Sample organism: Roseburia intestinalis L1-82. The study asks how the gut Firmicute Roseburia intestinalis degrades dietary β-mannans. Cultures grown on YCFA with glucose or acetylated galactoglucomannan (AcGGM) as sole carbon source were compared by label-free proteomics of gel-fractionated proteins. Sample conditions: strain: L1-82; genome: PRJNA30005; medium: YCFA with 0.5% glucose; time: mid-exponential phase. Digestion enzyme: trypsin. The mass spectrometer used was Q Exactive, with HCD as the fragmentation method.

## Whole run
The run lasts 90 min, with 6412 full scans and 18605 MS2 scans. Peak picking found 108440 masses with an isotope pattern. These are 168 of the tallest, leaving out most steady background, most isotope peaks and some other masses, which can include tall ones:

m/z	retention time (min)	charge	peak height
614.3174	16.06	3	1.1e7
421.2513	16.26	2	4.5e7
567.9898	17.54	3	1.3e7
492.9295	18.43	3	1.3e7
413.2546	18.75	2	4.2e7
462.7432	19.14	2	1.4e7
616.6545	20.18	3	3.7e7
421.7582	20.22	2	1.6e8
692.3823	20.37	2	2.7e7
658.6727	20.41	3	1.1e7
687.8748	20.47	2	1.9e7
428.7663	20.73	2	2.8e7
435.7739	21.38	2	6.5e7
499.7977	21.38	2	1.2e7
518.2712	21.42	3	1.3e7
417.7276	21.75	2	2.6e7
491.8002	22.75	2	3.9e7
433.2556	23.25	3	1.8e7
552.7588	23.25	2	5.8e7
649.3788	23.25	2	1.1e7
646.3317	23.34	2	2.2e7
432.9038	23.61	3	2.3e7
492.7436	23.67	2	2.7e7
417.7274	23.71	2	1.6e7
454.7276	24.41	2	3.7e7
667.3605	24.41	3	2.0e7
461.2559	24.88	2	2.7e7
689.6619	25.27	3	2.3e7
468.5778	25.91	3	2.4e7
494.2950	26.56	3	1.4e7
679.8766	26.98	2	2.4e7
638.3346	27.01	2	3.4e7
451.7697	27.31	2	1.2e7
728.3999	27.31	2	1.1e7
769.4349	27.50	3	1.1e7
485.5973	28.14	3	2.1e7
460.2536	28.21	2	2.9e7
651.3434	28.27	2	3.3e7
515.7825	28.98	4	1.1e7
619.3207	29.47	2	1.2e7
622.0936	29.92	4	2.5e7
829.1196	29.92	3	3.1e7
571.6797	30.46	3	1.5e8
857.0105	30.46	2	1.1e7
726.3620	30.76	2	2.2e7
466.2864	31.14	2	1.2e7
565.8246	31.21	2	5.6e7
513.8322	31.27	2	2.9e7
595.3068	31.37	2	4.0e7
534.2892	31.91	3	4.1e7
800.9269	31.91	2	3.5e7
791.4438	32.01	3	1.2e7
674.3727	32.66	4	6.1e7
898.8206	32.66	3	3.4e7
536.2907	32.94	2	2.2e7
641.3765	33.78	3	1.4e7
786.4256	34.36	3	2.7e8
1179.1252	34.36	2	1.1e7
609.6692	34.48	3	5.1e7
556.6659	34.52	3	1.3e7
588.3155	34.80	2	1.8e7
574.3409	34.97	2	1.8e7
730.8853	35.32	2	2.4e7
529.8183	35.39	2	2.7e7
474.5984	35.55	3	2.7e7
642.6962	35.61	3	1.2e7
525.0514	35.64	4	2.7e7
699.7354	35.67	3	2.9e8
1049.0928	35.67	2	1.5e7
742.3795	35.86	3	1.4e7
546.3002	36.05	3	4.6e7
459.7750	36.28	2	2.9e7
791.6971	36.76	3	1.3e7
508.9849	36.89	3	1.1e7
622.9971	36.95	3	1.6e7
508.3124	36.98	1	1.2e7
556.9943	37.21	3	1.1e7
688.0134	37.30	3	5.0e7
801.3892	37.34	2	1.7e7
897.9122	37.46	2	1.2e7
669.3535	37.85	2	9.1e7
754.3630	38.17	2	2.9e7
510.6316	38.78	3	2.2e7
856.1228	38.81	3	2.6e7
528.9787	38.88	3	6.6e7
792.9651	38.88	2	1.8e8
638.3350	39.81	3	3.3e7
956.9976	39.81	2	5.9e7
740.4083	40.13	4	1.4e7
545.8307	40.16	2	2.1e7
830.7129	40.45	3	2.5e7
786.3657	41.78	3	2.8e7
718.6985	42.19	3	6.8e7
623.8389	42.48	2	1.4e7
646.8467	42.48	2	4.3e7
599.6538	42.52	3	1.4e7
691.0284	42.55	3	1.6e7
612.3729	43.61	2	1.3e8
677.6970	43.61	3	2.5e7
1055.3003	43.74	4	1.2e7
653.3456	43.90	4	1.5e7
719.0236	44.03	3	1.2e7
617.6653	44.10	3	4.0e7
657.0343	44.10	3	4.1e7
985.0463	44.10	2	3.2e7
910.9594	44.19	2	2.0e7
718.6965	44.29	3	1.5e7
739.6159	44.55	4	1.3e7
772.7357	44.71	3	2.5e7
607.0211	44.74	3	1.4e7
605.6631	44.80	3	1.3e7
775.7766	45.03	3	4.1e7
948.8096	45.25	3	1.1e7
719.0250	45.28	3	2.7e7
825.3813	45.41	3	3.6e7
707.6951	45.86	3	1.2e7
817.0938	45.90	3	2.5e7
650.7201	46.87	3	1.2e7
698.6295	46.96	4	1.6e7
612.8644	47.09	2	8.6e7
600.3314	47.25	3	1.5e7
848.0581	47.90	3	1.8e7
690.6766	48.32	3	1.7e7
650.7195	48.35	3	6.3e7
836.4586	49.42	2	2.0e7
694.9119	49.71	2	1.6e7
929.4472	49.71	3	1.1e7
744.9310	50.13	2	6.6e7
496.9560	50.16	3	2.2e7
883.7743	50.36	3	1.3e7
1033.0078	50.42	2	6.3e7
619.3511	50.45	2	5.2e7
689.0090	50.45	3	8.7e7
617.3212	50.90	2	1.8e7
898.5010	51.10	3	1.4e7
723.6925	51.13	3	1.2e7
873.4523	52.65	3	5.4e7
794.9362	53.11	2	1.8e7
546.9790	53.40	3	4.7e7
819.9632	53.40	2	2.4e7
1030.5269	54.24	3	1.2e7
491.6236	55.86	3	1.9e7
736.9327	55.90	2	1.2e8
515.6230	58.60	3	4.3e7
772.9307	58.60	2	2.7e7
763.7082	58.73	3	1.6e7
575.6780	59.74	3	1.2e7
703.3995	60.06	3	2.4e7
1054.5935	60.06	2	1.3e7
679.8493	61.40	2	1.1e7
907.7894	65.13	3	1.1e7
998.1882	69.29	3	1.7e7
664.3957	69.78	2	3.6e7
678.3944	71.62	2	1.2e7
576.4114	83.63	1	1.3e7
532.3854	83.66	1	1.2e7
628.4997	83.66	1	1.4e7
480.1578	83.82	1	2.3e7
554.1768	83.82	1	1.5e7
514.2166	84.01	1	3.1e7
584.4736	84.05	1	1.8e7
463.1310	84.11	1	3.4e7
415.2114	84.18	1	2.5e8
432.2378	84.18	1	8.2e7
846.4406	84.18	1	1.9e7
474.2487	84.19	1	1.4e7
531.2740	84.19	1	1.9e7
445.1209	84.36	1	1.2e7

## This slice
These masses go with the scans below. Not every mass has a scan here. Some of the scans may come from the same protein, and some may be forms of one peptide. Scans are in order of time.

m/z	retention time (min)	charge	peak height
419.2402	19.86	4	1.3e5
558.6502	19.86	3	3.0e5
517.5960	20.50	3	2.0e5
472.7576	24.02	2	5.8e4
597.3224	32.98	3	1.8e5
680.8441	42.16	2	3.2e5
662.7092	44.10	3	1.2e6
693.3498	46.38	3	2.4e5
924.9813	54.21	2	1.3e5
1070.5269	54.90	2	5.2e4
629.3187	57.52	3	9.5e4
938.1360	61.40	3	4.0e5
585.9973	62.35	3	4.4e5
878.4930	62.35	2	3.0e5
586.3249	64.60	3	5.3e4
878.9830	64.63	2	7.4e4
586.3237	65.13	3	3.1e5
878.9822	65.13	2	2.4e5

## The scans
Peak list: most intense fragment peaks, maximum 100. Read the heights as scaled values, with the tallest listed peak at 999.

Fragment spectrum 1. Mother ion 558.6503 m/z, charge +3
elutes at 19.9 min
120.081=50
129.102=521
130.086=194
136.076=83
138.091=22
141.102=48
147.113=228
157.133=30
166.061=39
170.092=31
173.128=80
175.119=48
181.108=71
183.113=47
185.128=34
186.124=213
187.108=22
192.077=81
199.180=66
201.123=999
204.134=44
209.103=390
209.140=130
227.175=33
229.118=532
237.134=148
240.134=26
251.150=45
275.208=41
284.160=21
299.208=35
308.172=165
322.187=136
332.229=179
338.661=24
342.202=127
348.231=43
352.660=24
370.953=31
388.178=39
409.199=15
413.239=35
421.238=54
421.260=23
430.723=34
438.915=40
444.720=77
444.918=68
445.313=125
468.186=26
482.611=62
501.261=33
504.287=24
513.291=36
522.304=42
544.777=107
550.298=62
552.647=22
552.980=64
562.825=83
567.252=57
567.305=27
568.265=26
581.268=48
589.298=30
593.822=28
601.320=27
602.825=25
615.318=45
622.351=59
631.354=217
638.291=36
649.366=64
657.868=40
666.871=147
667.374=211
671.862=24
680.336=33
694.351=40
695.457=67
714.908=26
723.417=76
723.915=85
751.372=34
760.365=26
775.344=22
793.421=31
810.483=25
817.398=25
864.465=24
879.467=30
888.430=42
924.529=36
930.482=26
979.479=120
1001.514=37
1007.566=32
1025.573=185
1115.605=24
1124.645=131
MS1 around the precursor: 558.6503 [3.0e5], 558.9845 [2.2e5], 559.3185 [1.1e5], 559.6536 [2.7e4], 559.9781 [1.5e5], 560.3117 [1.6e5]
Proposed peptide: DLIAHVTNDHLIGKK
Estimated probability: 99%
Source protein: Acetyl-hydrolase LipR (lipR, C7G8T8)
Explained peaks: 147.11 = y1; 275.21 = y2; 332.23 = y3; 445.31 = y4; 695.46 = y6; 348.23 = y6++; 810.48 = y7; 924.53 = y8; 1025.57 = y9; 513.29 = y9++; 1124.65 = y10; 562.83 = y10++; 631.35 = y11++; 666.87 = y12++; 444.92 = y12+++; 723.42 = y13++; 482.61 = y13+++; 229.12 = b2; 342.20 = b3; 413.24 = b4; 550.30 = b5; 649.37 = b6; 864.47 = b8; 979.48 = b9; 615.32 = b11++; 671.86 = b12++; 129.10 = y1-H2O; 130.09 = y1-NH3; 1007.57 = y9-H2O; 504.29 = y9-H2O++; 622.35 = y11-H2O++; 657.87 = y12-H2O++; 714.91 = y13-NH3++; 201.12 = a2; 522.30 = a5; 552.65 = prec-H2O+++; 157.13 = IA-CO internal; 181.11 = AH-CO internal; 185.13 = IA internal; 186.12 = GK internal; 199.18 = LI-CO internal; 209.10 = AH internal; 209.14 = HV-CO internal; 227.18 = LI internal; 237.13 = HV internal; 251.15 = HL internal; 299.21 = IGK internal; 308.17 = AHV internal; 322.19 = IAH internal; 468.19 = TNDH internal; 667.37 = y12++ M+1; 723.92 = y13++ M+1

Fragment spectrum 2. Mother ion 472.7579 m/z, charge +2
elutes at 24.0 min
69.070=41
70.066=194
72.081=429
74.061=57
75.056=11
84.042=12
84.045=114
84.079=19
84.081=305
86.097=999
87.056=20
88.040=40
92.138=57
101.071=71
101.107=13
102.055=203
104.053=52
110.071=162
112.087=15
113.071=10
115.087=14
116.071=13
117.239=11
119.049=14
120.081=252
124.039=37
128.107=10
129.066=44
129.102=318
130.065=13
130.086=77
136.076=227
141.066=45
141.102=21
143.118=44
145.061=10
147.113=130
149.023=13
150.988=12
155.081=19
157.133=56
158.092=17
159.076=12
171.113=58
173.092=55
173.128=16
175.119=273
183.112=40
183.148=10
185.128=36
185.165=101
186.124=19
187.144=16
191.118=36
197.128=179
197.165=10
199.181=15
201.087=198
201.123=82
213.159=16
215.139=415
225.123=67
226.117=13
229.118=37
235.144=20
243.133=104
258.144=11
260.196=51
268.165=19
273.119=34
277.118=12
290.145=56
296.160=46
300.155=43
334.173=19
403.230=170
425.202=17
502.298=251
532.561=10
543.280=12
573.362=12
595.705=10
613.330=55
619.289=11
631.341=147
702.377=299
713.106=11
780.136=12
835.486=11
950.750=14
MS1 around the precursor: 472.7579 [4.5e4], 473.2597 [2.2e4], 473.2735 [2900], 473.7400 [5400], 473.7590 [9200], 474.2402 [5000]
Proposed peptide: ELAEVLDR
Estimated probability: 99%
Source protein: Serine proteinase inhibitor (RIL182_03190, C7G740)
Explained peaks: 175.12 = y1; 290.15 = y2; 403.23 = y3; 502.30 = y4; 631.34 = y5; 702.38 = y6; 243.13 = b2; 158.09 = y1-NH3; 273.12 = y2-NH3; 613.33 = y5-H2O; 225.12 = b2-H2O; 296.16 = b3-H2O; 425.20 = b4-H2O; 102.06 = a1; 215.14 = a2; 157.13 = LA-CO internal; 173.09 = AE-CO internal; 185.13 = LA internal; 185.17 = VL-CO internal; 201.09 = AE internal; 201.12 = EV-CO internal; 213.16 = VL internal; 229.12 = EV internal; 300.16 = AEV internal; 72.08 = imm(V); 84.05 = imm(E-H2O); 86.10 = imm(L/I); 88.04 = imm(D); 112.09 = imm(R-NH3)

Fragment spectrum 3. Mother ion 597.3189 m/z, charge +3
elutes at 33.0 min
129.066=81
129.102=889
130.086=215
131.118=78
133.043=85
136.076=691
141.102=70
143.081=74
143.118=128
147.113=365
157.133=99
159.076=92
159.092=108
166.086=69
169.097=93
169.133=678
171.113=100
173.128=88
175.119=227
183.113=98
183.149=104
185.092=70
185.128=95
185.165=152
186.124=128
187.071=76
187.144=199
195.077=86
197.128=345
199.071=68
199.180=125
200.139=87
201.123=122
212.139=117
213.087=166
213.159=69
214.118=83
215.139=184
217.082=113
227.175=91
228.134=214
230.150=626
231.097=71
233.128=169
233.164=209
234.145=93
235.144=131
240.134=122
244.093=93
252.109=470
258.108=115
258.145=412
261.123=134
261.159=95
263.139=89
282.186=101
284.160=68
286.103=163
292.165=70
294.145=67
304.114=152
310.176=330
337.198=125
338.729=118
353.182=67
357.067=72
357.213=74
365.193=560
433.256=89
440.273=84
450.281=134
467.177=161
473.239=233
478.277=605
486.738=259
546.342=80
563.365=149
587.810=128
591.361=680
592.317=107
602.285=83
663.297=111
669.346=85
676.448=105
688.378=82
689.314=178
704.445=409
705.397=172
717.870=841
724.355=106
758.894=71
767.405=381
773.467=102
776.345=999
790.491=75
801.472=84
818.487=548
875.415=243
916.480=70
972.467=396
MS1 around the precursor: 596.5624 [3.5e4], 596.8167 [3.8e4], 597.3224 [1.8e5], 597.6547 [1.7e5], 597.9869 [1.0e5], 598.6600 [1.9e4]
Proposed peptide: GGHIILLNPVSSEYYK
Estimated probability: 99%
Source protein: 1-(5-phosphoribosyl)-5-[(5-phosphoribosylamino)methylideneamino]imidazole-4-carboxamide isomerase (hisA, C7GAD9)
Explained peaks: 147.11 = y1; 310.18 = y2; 473.24 = y3; 602.29 = y4; 689.31 = y5; 776.35 = y6; 875.42 = y7; 972.47 = y8; 486.74 = y8++; 252.11 = b3; 365.19 = b4; 478.28 = b5; 591.36 = b6; 704.45 = b7; 818.49 = b8; 129.10 = y1-H2O; 130.09 = y1-NH3; 292.17 = y2-H2O; 337.20 = a4; 450.28 = a5; 563.37 = a6; 676.45 = a7; 790.49 = a8; 284.16 = PVS internal; 286.10 = SSE-H2O internal; 304.11 = SSE internal; 467.18 = SSEY internal; 663.30 = PVSSEY internal; 136.08 = imm(Y)

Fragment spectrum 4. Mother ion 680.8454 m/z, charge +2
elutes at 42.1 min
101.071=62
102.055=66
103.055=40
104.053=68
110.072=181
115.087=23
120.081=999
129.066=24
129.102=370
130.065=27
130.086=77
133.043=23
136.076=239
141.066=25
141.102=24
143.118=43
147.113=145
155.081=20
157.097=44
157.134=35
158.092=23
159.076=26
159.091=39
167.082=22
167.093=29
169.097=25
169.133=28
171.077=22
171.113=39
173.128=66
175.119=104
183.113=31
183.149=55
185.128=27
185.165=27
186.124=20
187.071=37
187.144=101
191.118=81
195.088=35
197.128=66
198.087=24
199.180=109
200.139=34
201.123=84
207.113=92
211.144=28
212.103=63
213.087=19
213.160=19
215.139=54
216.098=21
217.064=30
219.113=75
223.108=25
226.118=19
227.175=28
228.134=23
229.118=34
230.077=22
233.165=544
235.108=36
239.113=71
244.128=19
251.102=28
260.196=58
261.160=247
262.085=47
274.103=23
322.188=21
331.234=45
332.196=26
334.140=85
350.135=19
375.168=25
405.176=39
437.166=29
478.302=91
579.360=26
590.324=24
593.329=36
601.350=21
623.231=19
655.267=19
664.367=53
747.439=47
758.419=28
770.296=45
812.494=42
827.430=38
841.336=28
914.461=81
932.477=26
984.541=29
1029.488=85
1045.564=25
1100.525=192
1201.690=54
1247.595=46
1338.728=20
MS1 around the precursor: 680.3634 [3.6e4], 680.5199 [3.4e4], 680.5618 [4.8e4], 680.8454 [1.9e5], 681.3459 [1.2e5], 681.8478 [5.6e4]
Proposed peptide: IFADSYADFAIK
Estimated probability: 99%
Source protein: Serine proteinase inhibitor (RIL182_03190, C7G740)
Explained peaks: 147.11 = y1; 260.20 = y2; 331.23 = y3; 478.30 = y4; 593.33 = y5; 664.37 = y6; 827.43 = y7; 914.46 = y8; 1029.49 = y9; 1100.53 = y10; 1247.60 = y11; 261.16 = b2; 332.20 = b3; 129.10 = y1-H2O; 130.09 = y1-NH3; 233.17 = a2; 157.13 = AI-CO internal; 159.08 = AD-CO internal; 185.13 = AI internal; 187.07 = AD internal; 191.12 = FA-CO internal; 207.11 = YA-CO internal; 219.11 = FA internal; 223.11 = SY-CO internal; 235.11 = YA internal; 251.10 = SY internal; 274.10 = ADS internal; 334.14 = FAD internal; 350.14 = YAD internal; 405.18 = ADFA internal; 437.17 = ADSY internal; 120.08 = imm(F); 136.08 = imm(Y)

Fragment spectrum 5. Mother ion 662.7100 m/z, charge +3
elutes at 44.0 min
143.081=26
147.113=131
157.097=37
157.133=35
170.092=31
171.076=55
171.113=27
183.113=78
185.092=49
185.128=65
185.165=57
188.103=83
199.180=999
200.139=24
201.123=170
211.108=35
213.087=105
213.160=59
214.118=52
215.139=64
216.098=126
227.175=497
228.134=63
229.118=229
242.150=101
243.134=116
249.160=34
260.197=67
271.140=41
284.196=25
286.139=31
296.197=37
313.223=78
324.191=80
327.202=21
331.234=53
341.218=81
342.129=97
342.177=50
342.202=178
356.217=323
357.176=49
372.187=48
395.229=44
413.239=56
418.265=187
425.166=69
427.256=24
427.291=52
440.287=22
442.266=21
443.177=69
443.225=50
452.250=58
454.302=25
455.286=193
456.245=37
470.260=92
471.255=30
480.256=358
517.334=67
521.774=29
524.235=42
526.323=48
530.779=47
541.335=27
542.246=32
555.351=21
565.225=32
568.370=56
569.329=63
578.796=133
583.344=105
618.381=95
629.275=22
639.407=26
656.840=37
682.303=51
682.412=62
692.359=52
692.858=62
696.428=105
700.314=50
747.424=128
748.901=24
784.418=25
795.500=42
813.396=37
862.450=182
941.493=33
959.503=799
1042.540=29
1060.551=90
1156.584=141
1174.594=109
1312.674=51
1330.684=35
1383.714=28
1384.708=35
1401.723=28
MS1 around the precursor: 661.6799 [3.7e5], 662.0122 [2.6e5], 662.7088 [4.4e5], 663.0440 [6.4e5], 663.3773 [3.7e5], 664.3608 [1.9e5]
Proposed peptide: not identified

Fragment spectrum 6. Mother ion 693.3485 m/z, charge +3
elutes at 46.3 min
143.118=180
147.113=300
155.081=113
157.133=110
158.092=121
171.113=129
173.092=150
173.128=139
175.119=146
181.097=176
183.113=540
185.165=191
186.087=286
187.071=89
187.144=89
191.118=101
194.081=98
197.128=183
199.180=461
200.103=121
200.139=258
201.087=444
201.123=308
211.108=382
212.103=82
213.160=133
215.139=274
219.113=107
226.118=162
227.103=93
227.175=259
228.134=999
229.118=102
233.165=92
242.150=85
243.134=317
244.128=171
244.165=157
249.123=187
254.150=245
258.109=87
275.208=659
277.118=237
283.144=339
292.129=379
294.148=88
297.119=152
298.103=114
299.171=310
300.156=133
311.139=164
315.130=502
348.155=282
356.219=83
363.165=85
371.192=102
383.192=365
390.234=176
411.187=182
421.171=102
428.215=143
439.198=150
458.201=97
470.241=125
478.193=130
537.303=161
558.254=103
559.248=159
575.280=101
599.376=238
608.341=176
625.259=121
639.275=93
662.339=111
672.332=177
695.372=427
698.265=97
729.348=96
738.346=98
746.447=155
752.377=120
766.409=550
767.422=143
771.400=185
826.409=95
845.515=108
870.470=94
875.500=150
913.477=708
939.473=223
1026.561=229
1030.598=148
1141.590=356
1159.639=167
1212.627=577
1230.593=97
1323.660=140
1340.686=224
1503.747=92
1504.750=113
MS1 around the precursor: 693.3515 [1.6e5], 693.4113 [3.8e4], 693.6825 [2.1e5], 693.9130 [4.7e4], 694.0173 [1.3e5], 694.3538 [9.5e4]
Proposed peptide: LNAEFYQADIFASAFDKK
Estimated probability: 99%
Source protein: Serine proteinase inhibitor (RIL182_03190, C7G740)
Explained peaks: 147.11 = y1; 275.21 = y2; 390.23 = y3; 537.30 = y4; 608.34 = y5; 695.37 = y6; 766.41 = y7; 913.48 = y8; 1026.56 = y9; 1141.59 = y10; 1212.63 = y11; 1340.69 = y12; 1503.75 = y13; 752.38 = y13++; 228.13 = b2; 299.17 = b3; 428.22 = b4; 575.28 = b5; 738.35 = b6; 1323.66 = y12-NH3; 662.34 = y12-NH3++; 211.11 = b2-NH3; 411.19 = b4-NH3; 558.25 = b5-NH3; 200.14 = a2; 297.12 = NAE-H2O internal; 300.16 = ADI internal; 315.13 = NAE internal; 348.16 = AEF internal; 363.17 = YQA internal; 421.17 = SAFD internal; 439.20 = FYQ internal; 478.19 = YQAD internal; 1504.75 = y13 M+1

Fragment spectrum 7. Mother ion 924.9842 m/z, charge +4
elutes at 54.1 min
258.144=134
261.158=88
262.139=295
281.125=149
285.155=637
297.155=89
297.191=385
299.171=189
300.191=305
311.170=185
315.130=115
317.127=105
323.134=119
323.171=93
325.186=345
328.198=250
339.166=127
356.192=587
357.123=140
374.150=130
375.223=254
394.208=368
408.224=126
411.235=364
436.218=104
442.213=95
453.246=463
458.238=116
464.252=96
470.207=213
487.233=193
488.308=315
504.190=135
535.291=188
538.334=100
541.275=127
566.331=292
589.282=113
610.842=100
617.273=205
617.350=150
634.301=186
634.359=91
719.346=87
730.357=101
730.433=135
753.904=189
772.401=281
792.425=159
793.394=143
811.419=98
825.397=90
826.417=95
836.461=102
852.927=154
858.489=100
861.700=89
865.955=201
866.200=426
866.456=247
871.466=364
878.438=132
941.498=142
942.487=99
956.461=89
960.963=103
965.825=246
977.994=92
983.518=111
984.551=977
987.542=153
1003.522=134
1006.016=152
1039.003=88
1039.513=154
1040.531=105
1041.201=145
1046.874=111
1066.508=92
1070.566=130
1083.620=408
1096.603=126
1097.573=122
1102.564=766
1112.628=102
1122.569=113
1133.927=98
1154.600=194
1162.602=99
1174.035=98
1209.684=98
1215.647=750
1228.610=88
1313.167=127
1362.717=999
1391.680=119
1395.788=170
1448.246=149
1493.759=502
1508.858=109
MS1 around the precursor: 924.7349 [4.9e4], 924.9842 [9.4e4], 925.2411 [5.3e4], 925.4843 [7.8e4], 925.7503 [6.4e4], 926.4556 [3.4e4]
Proposed peptide: AYPGGLQIGGGVTAENAKEFLDAGASHVIVTSYVFR selected as M+2
Estimated probability: 90%
Source protein: 1-(5-phosphoribosyl)-5-[(5-phosphoribosylamino)methylideneamino]imidazole-4-carboxamide isomerase (hisA, C7GAD9)
Explained peaks: 772.40 = y6; 871.47 = y7; 984.55 = y8; 1083.62 = y9; 610.84 = y10++; 753.90 = y14++; 811.42 = y15++; 541.28 = y15+++; 941.50 = y17++; 1006.02 = y18++; 1162.60 = y21++; 1313.17 = y24++; 1362.72 = y25++; 1448.25 = y28++; 965.83 = y28+++; 1003.52 = y29+++; 865.96 = y34++++; 1070.57 = b12; 258.14 = GVT internal; 285.16 = IGGG internal; 299.17 = GLQ internal; 315.13 = AEN internal; 325.19 = PGGL internal; 356.19 = GGLQ internal; 453.25 = PGGLQ internal; 566.33 = PGGLQI internal; 866.20 = y34++++ M+1; 866.46 = y34++++ M+2

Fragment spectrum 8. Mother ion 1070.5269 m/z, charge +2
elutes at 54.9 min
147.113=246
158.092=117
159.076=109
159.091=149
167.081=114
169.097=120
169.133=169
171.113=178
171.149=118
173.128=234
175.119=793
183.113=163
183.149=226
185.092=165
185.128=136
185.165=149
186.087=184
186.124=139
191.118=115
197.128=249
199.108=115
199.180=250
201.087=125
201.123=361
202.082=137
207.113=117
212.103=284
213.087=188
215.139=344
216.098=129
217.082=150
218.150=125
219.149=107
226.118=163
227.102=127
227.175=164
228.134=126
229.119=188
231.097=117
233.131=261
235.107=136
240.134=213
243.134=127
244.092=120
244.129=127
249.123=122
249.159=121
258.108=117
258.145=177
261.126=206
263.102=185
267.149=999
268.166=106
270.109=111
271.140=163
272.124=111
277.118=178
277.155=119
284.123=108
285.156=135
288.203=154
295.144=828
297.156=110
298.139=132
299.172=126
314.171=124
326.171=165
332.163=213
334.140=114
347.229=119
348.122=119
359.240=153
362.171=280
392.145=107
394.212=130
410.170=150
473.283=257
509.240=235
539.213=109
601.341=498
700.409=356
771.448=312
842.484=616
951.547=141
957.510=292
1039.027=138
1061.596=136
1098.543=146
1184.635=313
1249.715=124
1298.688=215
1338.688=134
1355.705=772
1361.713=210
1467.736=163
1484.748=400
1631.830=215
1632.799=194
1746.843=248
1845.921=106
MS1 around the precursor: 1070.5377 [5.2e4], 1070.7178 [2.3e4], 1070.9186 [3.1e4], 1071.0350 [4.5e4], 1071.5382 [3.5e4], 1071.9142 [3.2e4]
Proposed peptide: FFVDFEGNLNDAAVQNALR
Estimated probability: 99%
Source protein: Bifunctional chorismate mutase/prephenate dehydratase (pheA, A0AAQ2Z7H1)
Explained peaks: 175.12 = y1; 288.20 = y2; 359.24 = y3; 473.28 = y4; 601.34 = y5; 700.41 = y6; 771.45 = y7; 842.48 = y8; 957.51 = y9; 1184.64 = y11; 1298.69 = y12; 1355.71 = y13; 1484.75 = y14; 1631.83 = y15; 1746.84 = y16; 1845.92 = y17; 295.14 = b2; 394.21 = b3; 509.24 = b4; 158.09 = y1-NH3; 1338.69 = y13-NH3; 267.15 = a2; 171.11 = AV internal; 185.13 = AL internal; 186.09 = NA internal; 228.13 = NL internal; 235.11 = DF-CO internal; 249.12 = FE-CO internal; 258.11 = DAA internal; 263.10 = DF internal; 277.12 = FE internal; 285.16 = GNL internal; 299.17 = AVQ internal; 334.14 = FEG internal; 362.17 = FVD internal; 392.15 = DFE internal

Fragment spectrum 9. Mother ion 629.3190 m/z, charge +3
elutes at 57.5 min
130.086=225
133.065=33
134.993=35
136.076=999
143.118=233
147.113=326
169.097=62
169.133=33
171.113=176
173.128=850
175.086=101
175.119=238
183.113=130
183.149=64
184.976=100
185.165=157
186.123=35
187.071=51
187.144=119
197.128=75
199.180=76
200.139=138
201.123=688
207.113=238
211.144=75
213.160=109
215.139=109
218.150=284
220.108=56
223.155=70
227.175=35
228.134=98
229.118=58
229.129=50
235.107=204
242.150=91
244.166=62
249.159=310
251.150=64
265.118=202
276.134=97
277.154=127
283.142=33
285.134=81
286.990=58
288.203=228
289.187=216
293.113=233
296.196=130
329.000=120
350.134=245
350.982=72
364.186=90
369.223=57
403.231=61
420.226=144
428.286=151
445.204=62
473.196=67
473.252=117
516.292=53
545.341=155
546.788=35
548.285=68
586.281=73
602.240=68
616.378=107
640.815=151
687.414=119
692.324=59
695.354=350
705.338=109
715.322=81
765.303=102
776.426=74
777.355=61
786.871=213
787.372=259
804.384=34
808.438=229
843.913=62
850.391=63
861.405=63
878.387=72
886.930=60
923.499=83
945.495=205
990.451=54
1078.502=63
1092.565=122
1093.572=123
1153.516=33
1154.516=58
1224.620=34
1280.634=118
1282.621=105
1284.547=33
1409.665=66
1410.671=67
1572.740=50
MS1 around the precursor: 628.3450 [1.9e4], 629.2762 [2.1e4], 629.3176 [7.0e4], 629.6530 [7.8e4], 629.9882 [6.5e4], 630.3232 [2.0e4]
Proposed peptide: ISIYEGMFHIFQMAAK
Estimated probability: 99%
Source protein: Acetyl-hydrolase LipR (lipR, C7G8T8)
Explained peaks: 147.11 = y1; 218.15 = y2; 289.19 = y3; 420.23 = y4; 548.29 = y5; 695.35 = y6; 808.44 = y7; 945.50 = y8; 473.25 = y8++; 1092.57 = y9; 546.79 = y9++; 1280.63 = y11; 640.82 = y11++; 1409.67 = y12; 705.34 = y12++; 1572.74 = y13; 786.87 = y13++; 886.93 = y15++; 201.12 = b2; 1078.50 = b9; 130.09 = y1-NH3; 200.14 = y2-H2O; 183.11 = b2-H2O; 296.20 = b3-H2O; 861.41 = b15-H2O++; 173.13 = a2; 187.07 = EG internal; 223.16 = HI-CO internal; 249.16 = IY-CO internal; 251.15 = HI internal; 265.12 = YE-CO internal; 276.13 = FQ internal; 277.15 = IY internal; 285.13 = FH internal; 293.11 = YE internal; 350.13 = YEG internal; 364.19 = SIY internal; 473.20 = GMFH internal; 136.08 = imm(Y); 787.37 = y13++ M+1; 1093.57 = y9 M+1; 1410.67 = y12 M+1

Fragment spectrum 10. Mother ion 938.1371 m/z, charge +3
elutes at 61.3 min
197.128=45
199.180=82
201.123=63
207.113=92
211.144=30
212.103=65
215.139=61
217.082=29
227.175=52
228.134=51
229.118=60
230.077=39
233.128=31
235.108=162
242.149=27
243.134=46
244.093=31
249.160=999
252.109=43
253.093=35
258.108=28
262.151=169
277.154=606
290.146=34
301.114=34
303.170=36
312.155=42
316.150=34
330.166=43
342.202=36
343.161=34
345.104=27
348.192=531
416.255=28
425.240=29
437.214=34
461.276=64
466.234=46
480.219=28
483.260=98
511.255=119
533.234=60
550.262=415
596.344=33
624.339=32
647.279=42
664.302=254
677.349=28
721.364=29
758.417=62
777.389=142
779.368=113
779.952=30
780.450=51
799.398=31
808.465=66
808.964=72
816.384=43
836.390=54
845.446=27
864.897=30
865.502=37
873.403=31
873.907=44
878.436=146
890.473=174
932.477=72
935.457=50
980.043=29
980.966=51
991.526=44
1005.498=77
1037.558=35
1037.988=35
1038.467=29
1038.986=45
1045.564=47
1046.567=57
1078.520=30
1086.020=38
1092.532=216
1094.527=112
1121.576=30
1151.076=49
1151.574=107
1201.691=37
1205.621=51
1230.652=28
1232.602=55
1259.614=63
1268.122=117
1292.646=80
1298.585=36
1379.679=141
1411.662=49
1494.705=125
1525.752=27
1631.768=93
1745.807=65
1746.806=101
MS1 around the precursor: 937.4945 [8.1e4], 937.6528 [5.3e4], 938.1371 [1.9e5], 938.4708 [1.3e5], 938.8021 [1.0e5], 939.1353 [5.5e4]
Proposed peptide: YIAYIIDTLNHDSSISDLLNPYDR selected as M+1
Estimated probability: 99%
Source protein: ribose-phosphate diphosphokinase (prs, C7G8B8)
Explained peaks: 290.15 = y2; 550.26 = y4; 664.30 = y5; 777.39 = y6; 890.47 = y7; 1005.50 = y8; 1092.53 = y9; 1205.62 = y10; 1292.65 = y11; 1379.68 = y12; 1494.71 = y13; 1631.77 = y14; 816.38 = y14++; 1745.81 = y15; 873.40 = y15++; 1037.99 = y18++; 1094.53 = y19++; 1151.08 = y20++; 1232.60 = y21++; 1268.12 = y22++; 277.15 = b2; 348.19 = b3; 511.26 = b4; 624.34 = b5; 533.23 = y4-NH3; 647.28 = y5-NH3; 864.90 = y15-NH3++; 1086.02 = y19-NH3++; 1259.61 = y22-NH3++; 249.16 = a2; 483.26 = a4; 596.34 = a5; 197.13 = TL-H2O internal; 199.18 = II-CO internal; 201.12 = SI internal; 207.11 = AY-CO internal; 212.10 = NP internal; 215.14 = TL internal; 217.08 = DT internal; 227.18 = II internal; 228.13 = LN internal; 229.12 = ID internal; 235.11 = AY internal; 252.11 = NH internal; 253.09 = HD internal; 312.16 = IDT-H2O internal; 316.15 = ISD internal; 330.17 = IDT internal; 342.20 = IID internal; 461.28 = IAYI internal; 480.22 = LNHD internal; 873.91 = y15++ M+1; 1151.57 = y20++ M+1; 1746.81 = y15 M+1

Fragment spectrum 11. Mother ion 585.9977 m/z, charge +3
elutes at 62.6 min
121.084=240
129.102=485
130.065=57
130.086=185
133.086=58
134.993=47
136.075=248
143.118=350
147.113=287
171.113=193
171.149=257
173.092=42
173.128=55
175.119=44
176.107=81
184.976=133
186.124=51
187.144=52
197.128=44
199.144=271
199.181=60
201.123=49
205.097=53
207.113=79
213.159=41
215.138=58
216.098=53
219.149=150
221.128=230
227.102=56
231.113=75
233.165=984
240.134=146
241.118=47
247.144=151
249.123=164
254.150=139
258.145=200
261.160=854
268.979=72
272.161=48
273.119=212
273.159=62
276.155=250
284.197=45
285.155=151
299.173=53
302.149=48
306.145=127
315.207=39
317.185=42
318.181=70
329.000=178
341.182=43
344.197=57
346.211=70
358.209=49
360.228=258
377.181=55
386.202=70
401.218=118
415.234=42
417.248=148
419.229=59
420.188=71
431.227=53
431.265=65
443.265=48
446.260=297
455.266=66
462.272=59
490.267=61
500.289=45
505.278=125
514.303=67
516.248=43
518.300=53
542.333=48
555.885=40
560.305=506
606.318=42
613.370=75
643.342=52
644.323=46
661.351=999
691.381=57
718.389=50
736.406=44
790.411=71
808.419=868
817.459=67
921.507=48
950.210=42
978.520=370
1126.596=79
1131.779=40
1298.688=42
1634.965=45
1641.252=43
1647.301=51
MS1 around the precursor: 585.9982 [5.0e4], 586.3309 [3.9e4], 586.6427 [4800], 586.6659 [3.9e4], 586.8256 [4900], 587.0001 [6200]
Proposed peptide: IFVVATFGLFTNGLEK
Estimated probability: 99%
Source protein: ribose-phosphate diphosphokinase (prs, C7G8B8)
Explained peaks: 147.11 = y1; 276.16 = y2; 446.26 = y4; 560.31 = y5; 661.35 = y6; 808.42 = y7; 921.51 = y8; 978.52 = y9; 261.16 = b2; 360.23 = b3; 129.10 = y1-H2O; 130.09 = y1-NH3; 258.15 = y2-H2O; 643.34 = y6-H2O; 644.32 = y6-NH3; 790.41 = y7-H2O; 613.37 = b6-H2O; 817.46 = b8-H2O; 233.17 = a2; 143.12 = VA-CO internal; 171.11 = VA internal; 171.15 = VV-CO internal; 173.09 = AT internal; 199.14 = VV internal; 205.10 = FG internal; 216.10 = TN internal; 219.15 = FV-CO internal; 221.13 = TF-CO internal; 231.11 = TF-H2O internal; 247.14 = FV internal; 249.12 = TF internal; 254.15 = VAT-H2O internal; 272.16 = VAT internal; 273.12 = TNG internal; 285.16 = NGL internal; 306.15 = TFG internal; 318.18 = FGL internal; 346.21 = FVV internal; 377.18 = ATFG internal; 386.20 = TNGL internal; 417.25 = FVVA internal; 419.23 = VATF internal; 420.19 = FTNG internal

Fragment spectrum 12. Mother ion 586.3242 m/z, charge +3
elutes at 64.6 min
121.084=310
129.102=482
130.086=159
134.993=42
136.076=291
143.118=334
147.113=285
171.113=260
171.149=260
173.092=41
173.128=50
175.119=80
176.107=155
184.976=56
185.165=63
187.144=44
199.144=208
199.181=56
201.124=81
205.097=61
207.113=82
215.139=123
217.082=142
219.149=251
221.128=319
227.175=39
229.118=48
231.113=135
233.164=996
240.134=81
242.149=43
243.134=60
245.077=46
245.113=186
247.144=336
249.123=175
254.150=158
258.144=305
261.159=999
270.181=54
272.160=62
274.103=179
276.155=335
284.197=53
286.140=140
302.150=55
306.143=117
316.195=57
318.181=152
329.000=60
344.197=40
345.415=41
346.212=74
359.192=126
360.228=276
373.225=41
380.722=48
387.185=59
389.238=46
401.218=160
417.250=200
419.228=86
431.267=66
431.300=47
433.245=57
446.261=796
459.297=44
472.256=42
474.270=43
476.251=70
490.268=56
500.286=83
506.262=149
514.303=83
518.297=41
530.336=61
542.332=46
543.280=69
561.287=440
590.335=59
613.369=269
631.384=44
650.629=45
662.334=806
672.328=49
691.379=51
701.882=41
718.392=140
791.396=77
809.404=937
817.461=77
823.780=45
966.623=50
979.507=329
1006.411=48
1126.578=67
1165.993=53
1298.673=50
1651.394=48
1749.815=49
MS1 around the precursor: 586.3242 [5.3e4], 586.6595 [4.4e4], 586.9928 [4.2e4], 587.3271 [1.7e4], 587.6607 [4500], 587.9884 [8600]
Against scan 11, the neutral mass is about 0.98 Da heavier. Shared peaks include that scan's b2, b3, y1, y2 and y4. Moved by the same mass: scan 11's y5 to 561.29, y6 to 662.33, y7 to 809.40, y9 to 979.51.
Proposed peptide: IFVVATFGLFTN(+0.98)GLEK
Estimated probability: 99%
Source protein: ribose-phosphate diphosphokinase (prs, C7G8B8)
Explained peaks: 147.11 = y1; 276.16 = y2; 389.24 = y3; 446.26 = y4; 561.29 = y5; 662.33 = y6; 809.40 = y7; 979.51 = y9; 1126.58 = y10; 1298.67 = y12; 261.16 = b2; 360.23 = b3; 459.30 = b4; 530.34 = b5; 631.38 = b6; 129.10 = y1-H2O; 130.09 = y1-NH3; 258.14 = y2-H2O; 543.28 = y5-H2O; 791.40 = y7-H2O; 613.37 = b6-H2O; 817.46 = b8-H2O; 233.16 = a2; 431.30 = a4; 143.12 = VA-CO internal; 171.11 = VA internal; 171.15 = VV-CO internal; 173.09 = AT internal; 199.14 = VV internal; 205.10 = FG internal; 215.14 = LE-CO internal; 217.08 = TN(+0.98) internal; 219.15 = FV-CO internal; 221.13 = TF-CO internal; 231.11 = TF-H2O internal; 243.13 = LE internal; 247.14 = FV internal; 249.12 = TF internal; 254.15 = VAT-H2O internal; 270.18 = VVA internal; 272.16 = VAT internal; 274.10 = TN(+0.98)G internal; 286.14 = N(+0.98)GL internal; 306.14 = TFG internal; 318.18 = FGL internal; 346.21 = FVV internal; 387.19 = TN(+0.98)GL internal; 417.25 = FVVA internal; 419.23 = VATF internal

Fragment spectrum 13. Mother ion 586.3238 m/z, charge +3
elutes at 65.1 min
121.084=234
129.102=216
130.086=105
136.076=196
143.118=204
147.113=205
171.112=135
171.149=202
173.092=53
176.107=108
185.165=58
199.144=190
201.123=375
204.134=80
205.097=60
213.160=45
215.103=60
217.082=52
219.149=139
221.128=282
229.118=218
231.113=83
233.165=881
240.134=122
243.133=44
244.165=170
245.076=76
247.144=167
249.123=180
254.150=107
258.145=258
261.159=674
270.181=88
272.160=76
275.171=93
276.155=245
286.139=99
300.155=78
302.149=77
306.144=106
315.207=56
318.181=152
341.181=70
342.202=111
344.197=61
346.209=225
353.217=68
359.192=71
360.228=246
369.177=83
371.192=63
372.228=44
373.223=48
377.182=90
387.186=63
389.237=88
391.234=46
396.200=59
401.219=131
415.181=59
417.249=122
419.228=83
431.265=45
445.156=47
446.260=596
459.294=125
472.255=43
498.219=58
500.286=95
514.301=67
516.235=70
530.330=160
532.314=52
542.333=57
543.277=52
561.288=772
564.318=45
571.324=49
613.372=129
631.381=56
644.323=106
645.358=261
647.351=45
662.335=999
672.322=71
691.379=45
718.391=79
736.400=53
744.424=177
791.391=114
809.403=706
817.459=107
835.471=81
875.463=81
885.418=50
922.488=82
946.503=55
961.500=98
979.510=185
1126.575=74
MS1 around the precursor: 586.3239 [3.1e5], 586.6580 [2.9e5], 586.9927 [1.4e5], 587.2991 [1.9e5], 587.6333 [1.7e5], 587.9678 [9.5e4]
Same precursor as scan 12 and at about the same time. Shared peaks include scan 12's y2, y3, y4, y5, y6, y7, y9 and y10.
Proposed peptide: IFVVATFGLFTN(+0.98)GLEK
Estimated probability: 99%
Source protein: ribose-phosphate diphosphokinase (prs, C7G8B8)
Explained peaks: 147.11 = y1; 276.16 = y2; 389.24 = y3; 446.26 = y4; 561.29 = y5; 662.34 = y6; 809.40 = y7; 922.49 = y8; 979.51 = y9; 1126.58 = y10; 261.16 = b2; 360.23 = b3; 459.29 = b4; 530.33 = b5; 631.38 = b6; 835.47 = b8; 129.10 = y1-H2O; 130.09 = y1-NH3; 258.15 = y2-H2O; 543.28 = y5-H2O; 644.32 = y6-H2O; 791.39 = y7-H2O; 396.20 = y7-H2O++; 961.50 = y9-H2O; 613.37 = b6-H2O; 817.46 = b8-H2O; 233.17 = a2; 143.12 = VA-CO internal; 171.11 = VA internal; 171.15 = VV-CO internal; 173.09 = AT internal; 199.14 = VV internal; 205.10 = FG internal; 217.08 = TN(+0.98) internal; 219.15 = FV-CO internal; 221.13 = TF-CO internal; 231.11 = TF-H2O internal; 243.13 = LE internal; 247.14 = FV internal; 249.12 = TF internal; 254.15 = VAT-H2O internal; 270.18 = VVA internal; 272.16 = VAT internal; 286.14 = N(+0.98)GL internal; 300.16 = GLE internal; 306.14 = TFG internal; 318.18 = FGL internal; 346.21 = FVV internal; 377.18 = ATFG internal; 387.19 = TN(+0.98)GL internal; 415.18 = N(+0.98)GLE internal; 417.25 = FVVA internal; 419.23 = VATF internal

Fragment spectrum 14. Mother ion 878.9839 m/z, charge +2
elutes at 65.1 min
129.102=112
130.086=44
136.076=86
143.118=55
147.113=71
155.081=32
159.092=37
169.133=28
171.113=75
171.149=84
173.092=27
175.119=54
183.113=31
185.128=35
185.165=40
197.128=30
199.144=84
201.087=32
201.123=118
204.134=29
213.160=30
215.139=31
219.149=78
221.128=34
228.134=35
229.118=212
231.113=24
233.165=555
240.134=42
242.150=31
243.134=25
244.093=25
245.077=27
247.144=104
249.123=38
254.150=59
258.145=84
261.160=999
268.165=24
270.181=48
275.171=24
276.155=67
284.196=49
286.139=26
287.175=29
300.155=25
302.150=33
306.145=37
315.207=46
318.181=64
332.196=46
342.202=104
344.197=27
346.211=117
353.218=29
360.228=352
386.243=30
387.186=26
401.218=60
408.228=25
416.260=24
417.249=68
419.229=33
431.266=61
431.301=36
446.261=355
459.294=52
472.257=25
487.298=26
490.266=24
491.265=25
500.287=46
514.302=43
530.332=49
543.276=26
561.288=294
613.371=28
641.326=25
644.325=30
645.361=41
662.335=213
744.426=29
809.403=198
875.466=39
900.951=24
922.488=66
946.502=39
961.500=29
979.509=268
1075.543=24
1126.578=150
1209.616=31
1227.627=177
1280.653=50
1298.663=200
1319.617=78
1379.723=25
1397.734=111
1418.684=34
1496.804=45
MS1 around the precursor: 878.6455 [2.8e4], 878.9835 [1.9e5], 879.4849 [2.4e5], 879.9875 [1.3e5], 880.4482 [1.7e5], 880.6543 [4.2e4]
Same neutral mass as scan 12, at another charge and at about the same time. Recurring here: scan 12's y2, y4, y5, y6, y7, y9, y10 and y12.
Proposed peptide: IFVVATFGLFTN(+0.98)GLEK
Estimated probability: 99%
Source protein: ribose-phosphate diphosphokinase (prs, C7G8B8)
Explained peaks: 147.11 = y1; 276.16 = y2; 446.26 = y4; 561.29 = y5; 662.34 = y6; 809.40 = y7; 922.49 = y8; 979.51 = y9; 1126.58 = y10; 1227.63 = y11; 1298.66 = y12; 1397.73 = y13; 1496.80 = y14; 261.16 = b2; 360.23 = b3; 459.29 = b4; 530.33 = b5; 129.10 = y1-H2O; 130.09 = y1-NH3; 258.15 = y2-H2O; 543.28 = y5-H2O; 644.33 = y6-H2O; 961.50 = y9-H2O; 1209.62 = y11-H2O; 1280.65 = y12-H2O; 641.33 = y12-NH3++; 1379.72 = y13-H2O; 613.37 = b6-H2O; 233.17 = a2; 431.30 = a4; 143.12 = VA-CO internal; 155.08 = AT-H2O internal; 171.11 = VA internal; 171.15 = VV-CO internal; 173.09 = AT internal; 199.14 = VV internal; 215.14 = LE-CO internal; 219.15 = FV-CO internal; 221.13 = TF-CO internal; 231.11 = TF-H2O internal; 243.13 = LE internal; 247.14 = FV internal; 249.12 = TF internal; 270.18 = VVA internal; 286.14 = N(+0.98)GL internal; 300.16 = GLE internal; 306.15 = TFG internal; 318.18 = FGL internal; 346.21 = FVV internal; 387.19 = TN(+0.98)GL internal; 417.25 = FVVA internal; 419.23 = VATF internal

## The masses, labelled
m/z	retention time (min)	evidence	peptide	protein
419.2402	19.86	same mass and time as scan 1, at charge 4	DLIAHVTNDHLIGKK	lipR
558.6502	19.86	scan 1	DLIAHVTNDHLIGKK	lipR
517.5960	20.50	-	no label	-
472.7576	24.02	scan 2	ELAEVLDR	Serine proteinase inhibitor (C7G740)
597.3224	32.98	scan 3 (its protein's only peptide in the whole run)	GGHIILLNPVSSEYYK	hisA (rests on one peptide)
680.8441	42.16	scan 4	IFADSYADFAIK	Serine proteinase inhibitor (C7G740)
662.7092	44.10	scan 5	no label	-
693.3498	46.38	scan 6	LNAEFYQADIFASAFDKK	Serine proteinase inhibitor (C7G740)
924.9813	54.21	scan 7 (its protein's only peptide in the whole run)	AYPGGLQIGGGVTAENAKEFLDAGASHVIVTSYVFR selected as M+2	hisA (rests on one peptide)
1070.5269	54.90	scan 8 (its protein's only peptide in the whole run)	FFVDFEGNLNDAAVQNALR	pheA (rests on one peptide)
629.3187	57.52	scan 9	ISIYEGMFHIFQMAAK	lipR
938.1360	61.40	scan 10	YIAYIIDTLNHDSSISDLLNPYDR selected as M+1	prs
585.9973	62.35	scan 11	IFVVATFGLFTNGLEK	prs
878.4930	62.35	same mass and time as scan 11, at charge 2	IFVVATFGLFTNGLEK	prs
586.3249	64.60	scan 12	IFVVATFGLFTN(+0.98)GLEK	prs
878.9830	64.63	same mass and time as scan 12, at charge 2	IFVVATFGLFTN(+0.98)GLEK	prs
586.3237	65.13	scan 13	IFVVATFGLFTN(+0.98)GLEK	prs
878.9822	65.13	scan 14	IFVVATFGLFTN(+0.98)GLEK	prs

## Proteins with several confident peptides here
- Scans 1 and 9: 2 peptides of Acetyl-hydrolase LipR (lipR, C7G8T8). These scans cover residues 15-29 and 271-286 of its 308 residues.
- Scans 2, 4 and 6: 3 peptides of Serine proteinase inhibitor (RIL182_03190, C7G740). These scans cover residues 143-154, 250-267 and 411-418 of its 511 residues.
- Scans 3 and 7: 2 peptides of 1-(5-phosphoribosyl)-5-[(5-phosphoribosylamino)methylideneamino]imidazole-4-carboxamide isomerase (hisA, C7GAD9). These scans cover residues 53-68 and 80-115 of its 259 residues.
- Scans 10, 11, 12, 13 and 14: 2 peptides of ribose-phosphate diphosphokinase (prs, C7G8B8). These scans cover residues 302-317 and 356-379 of its 392 residues.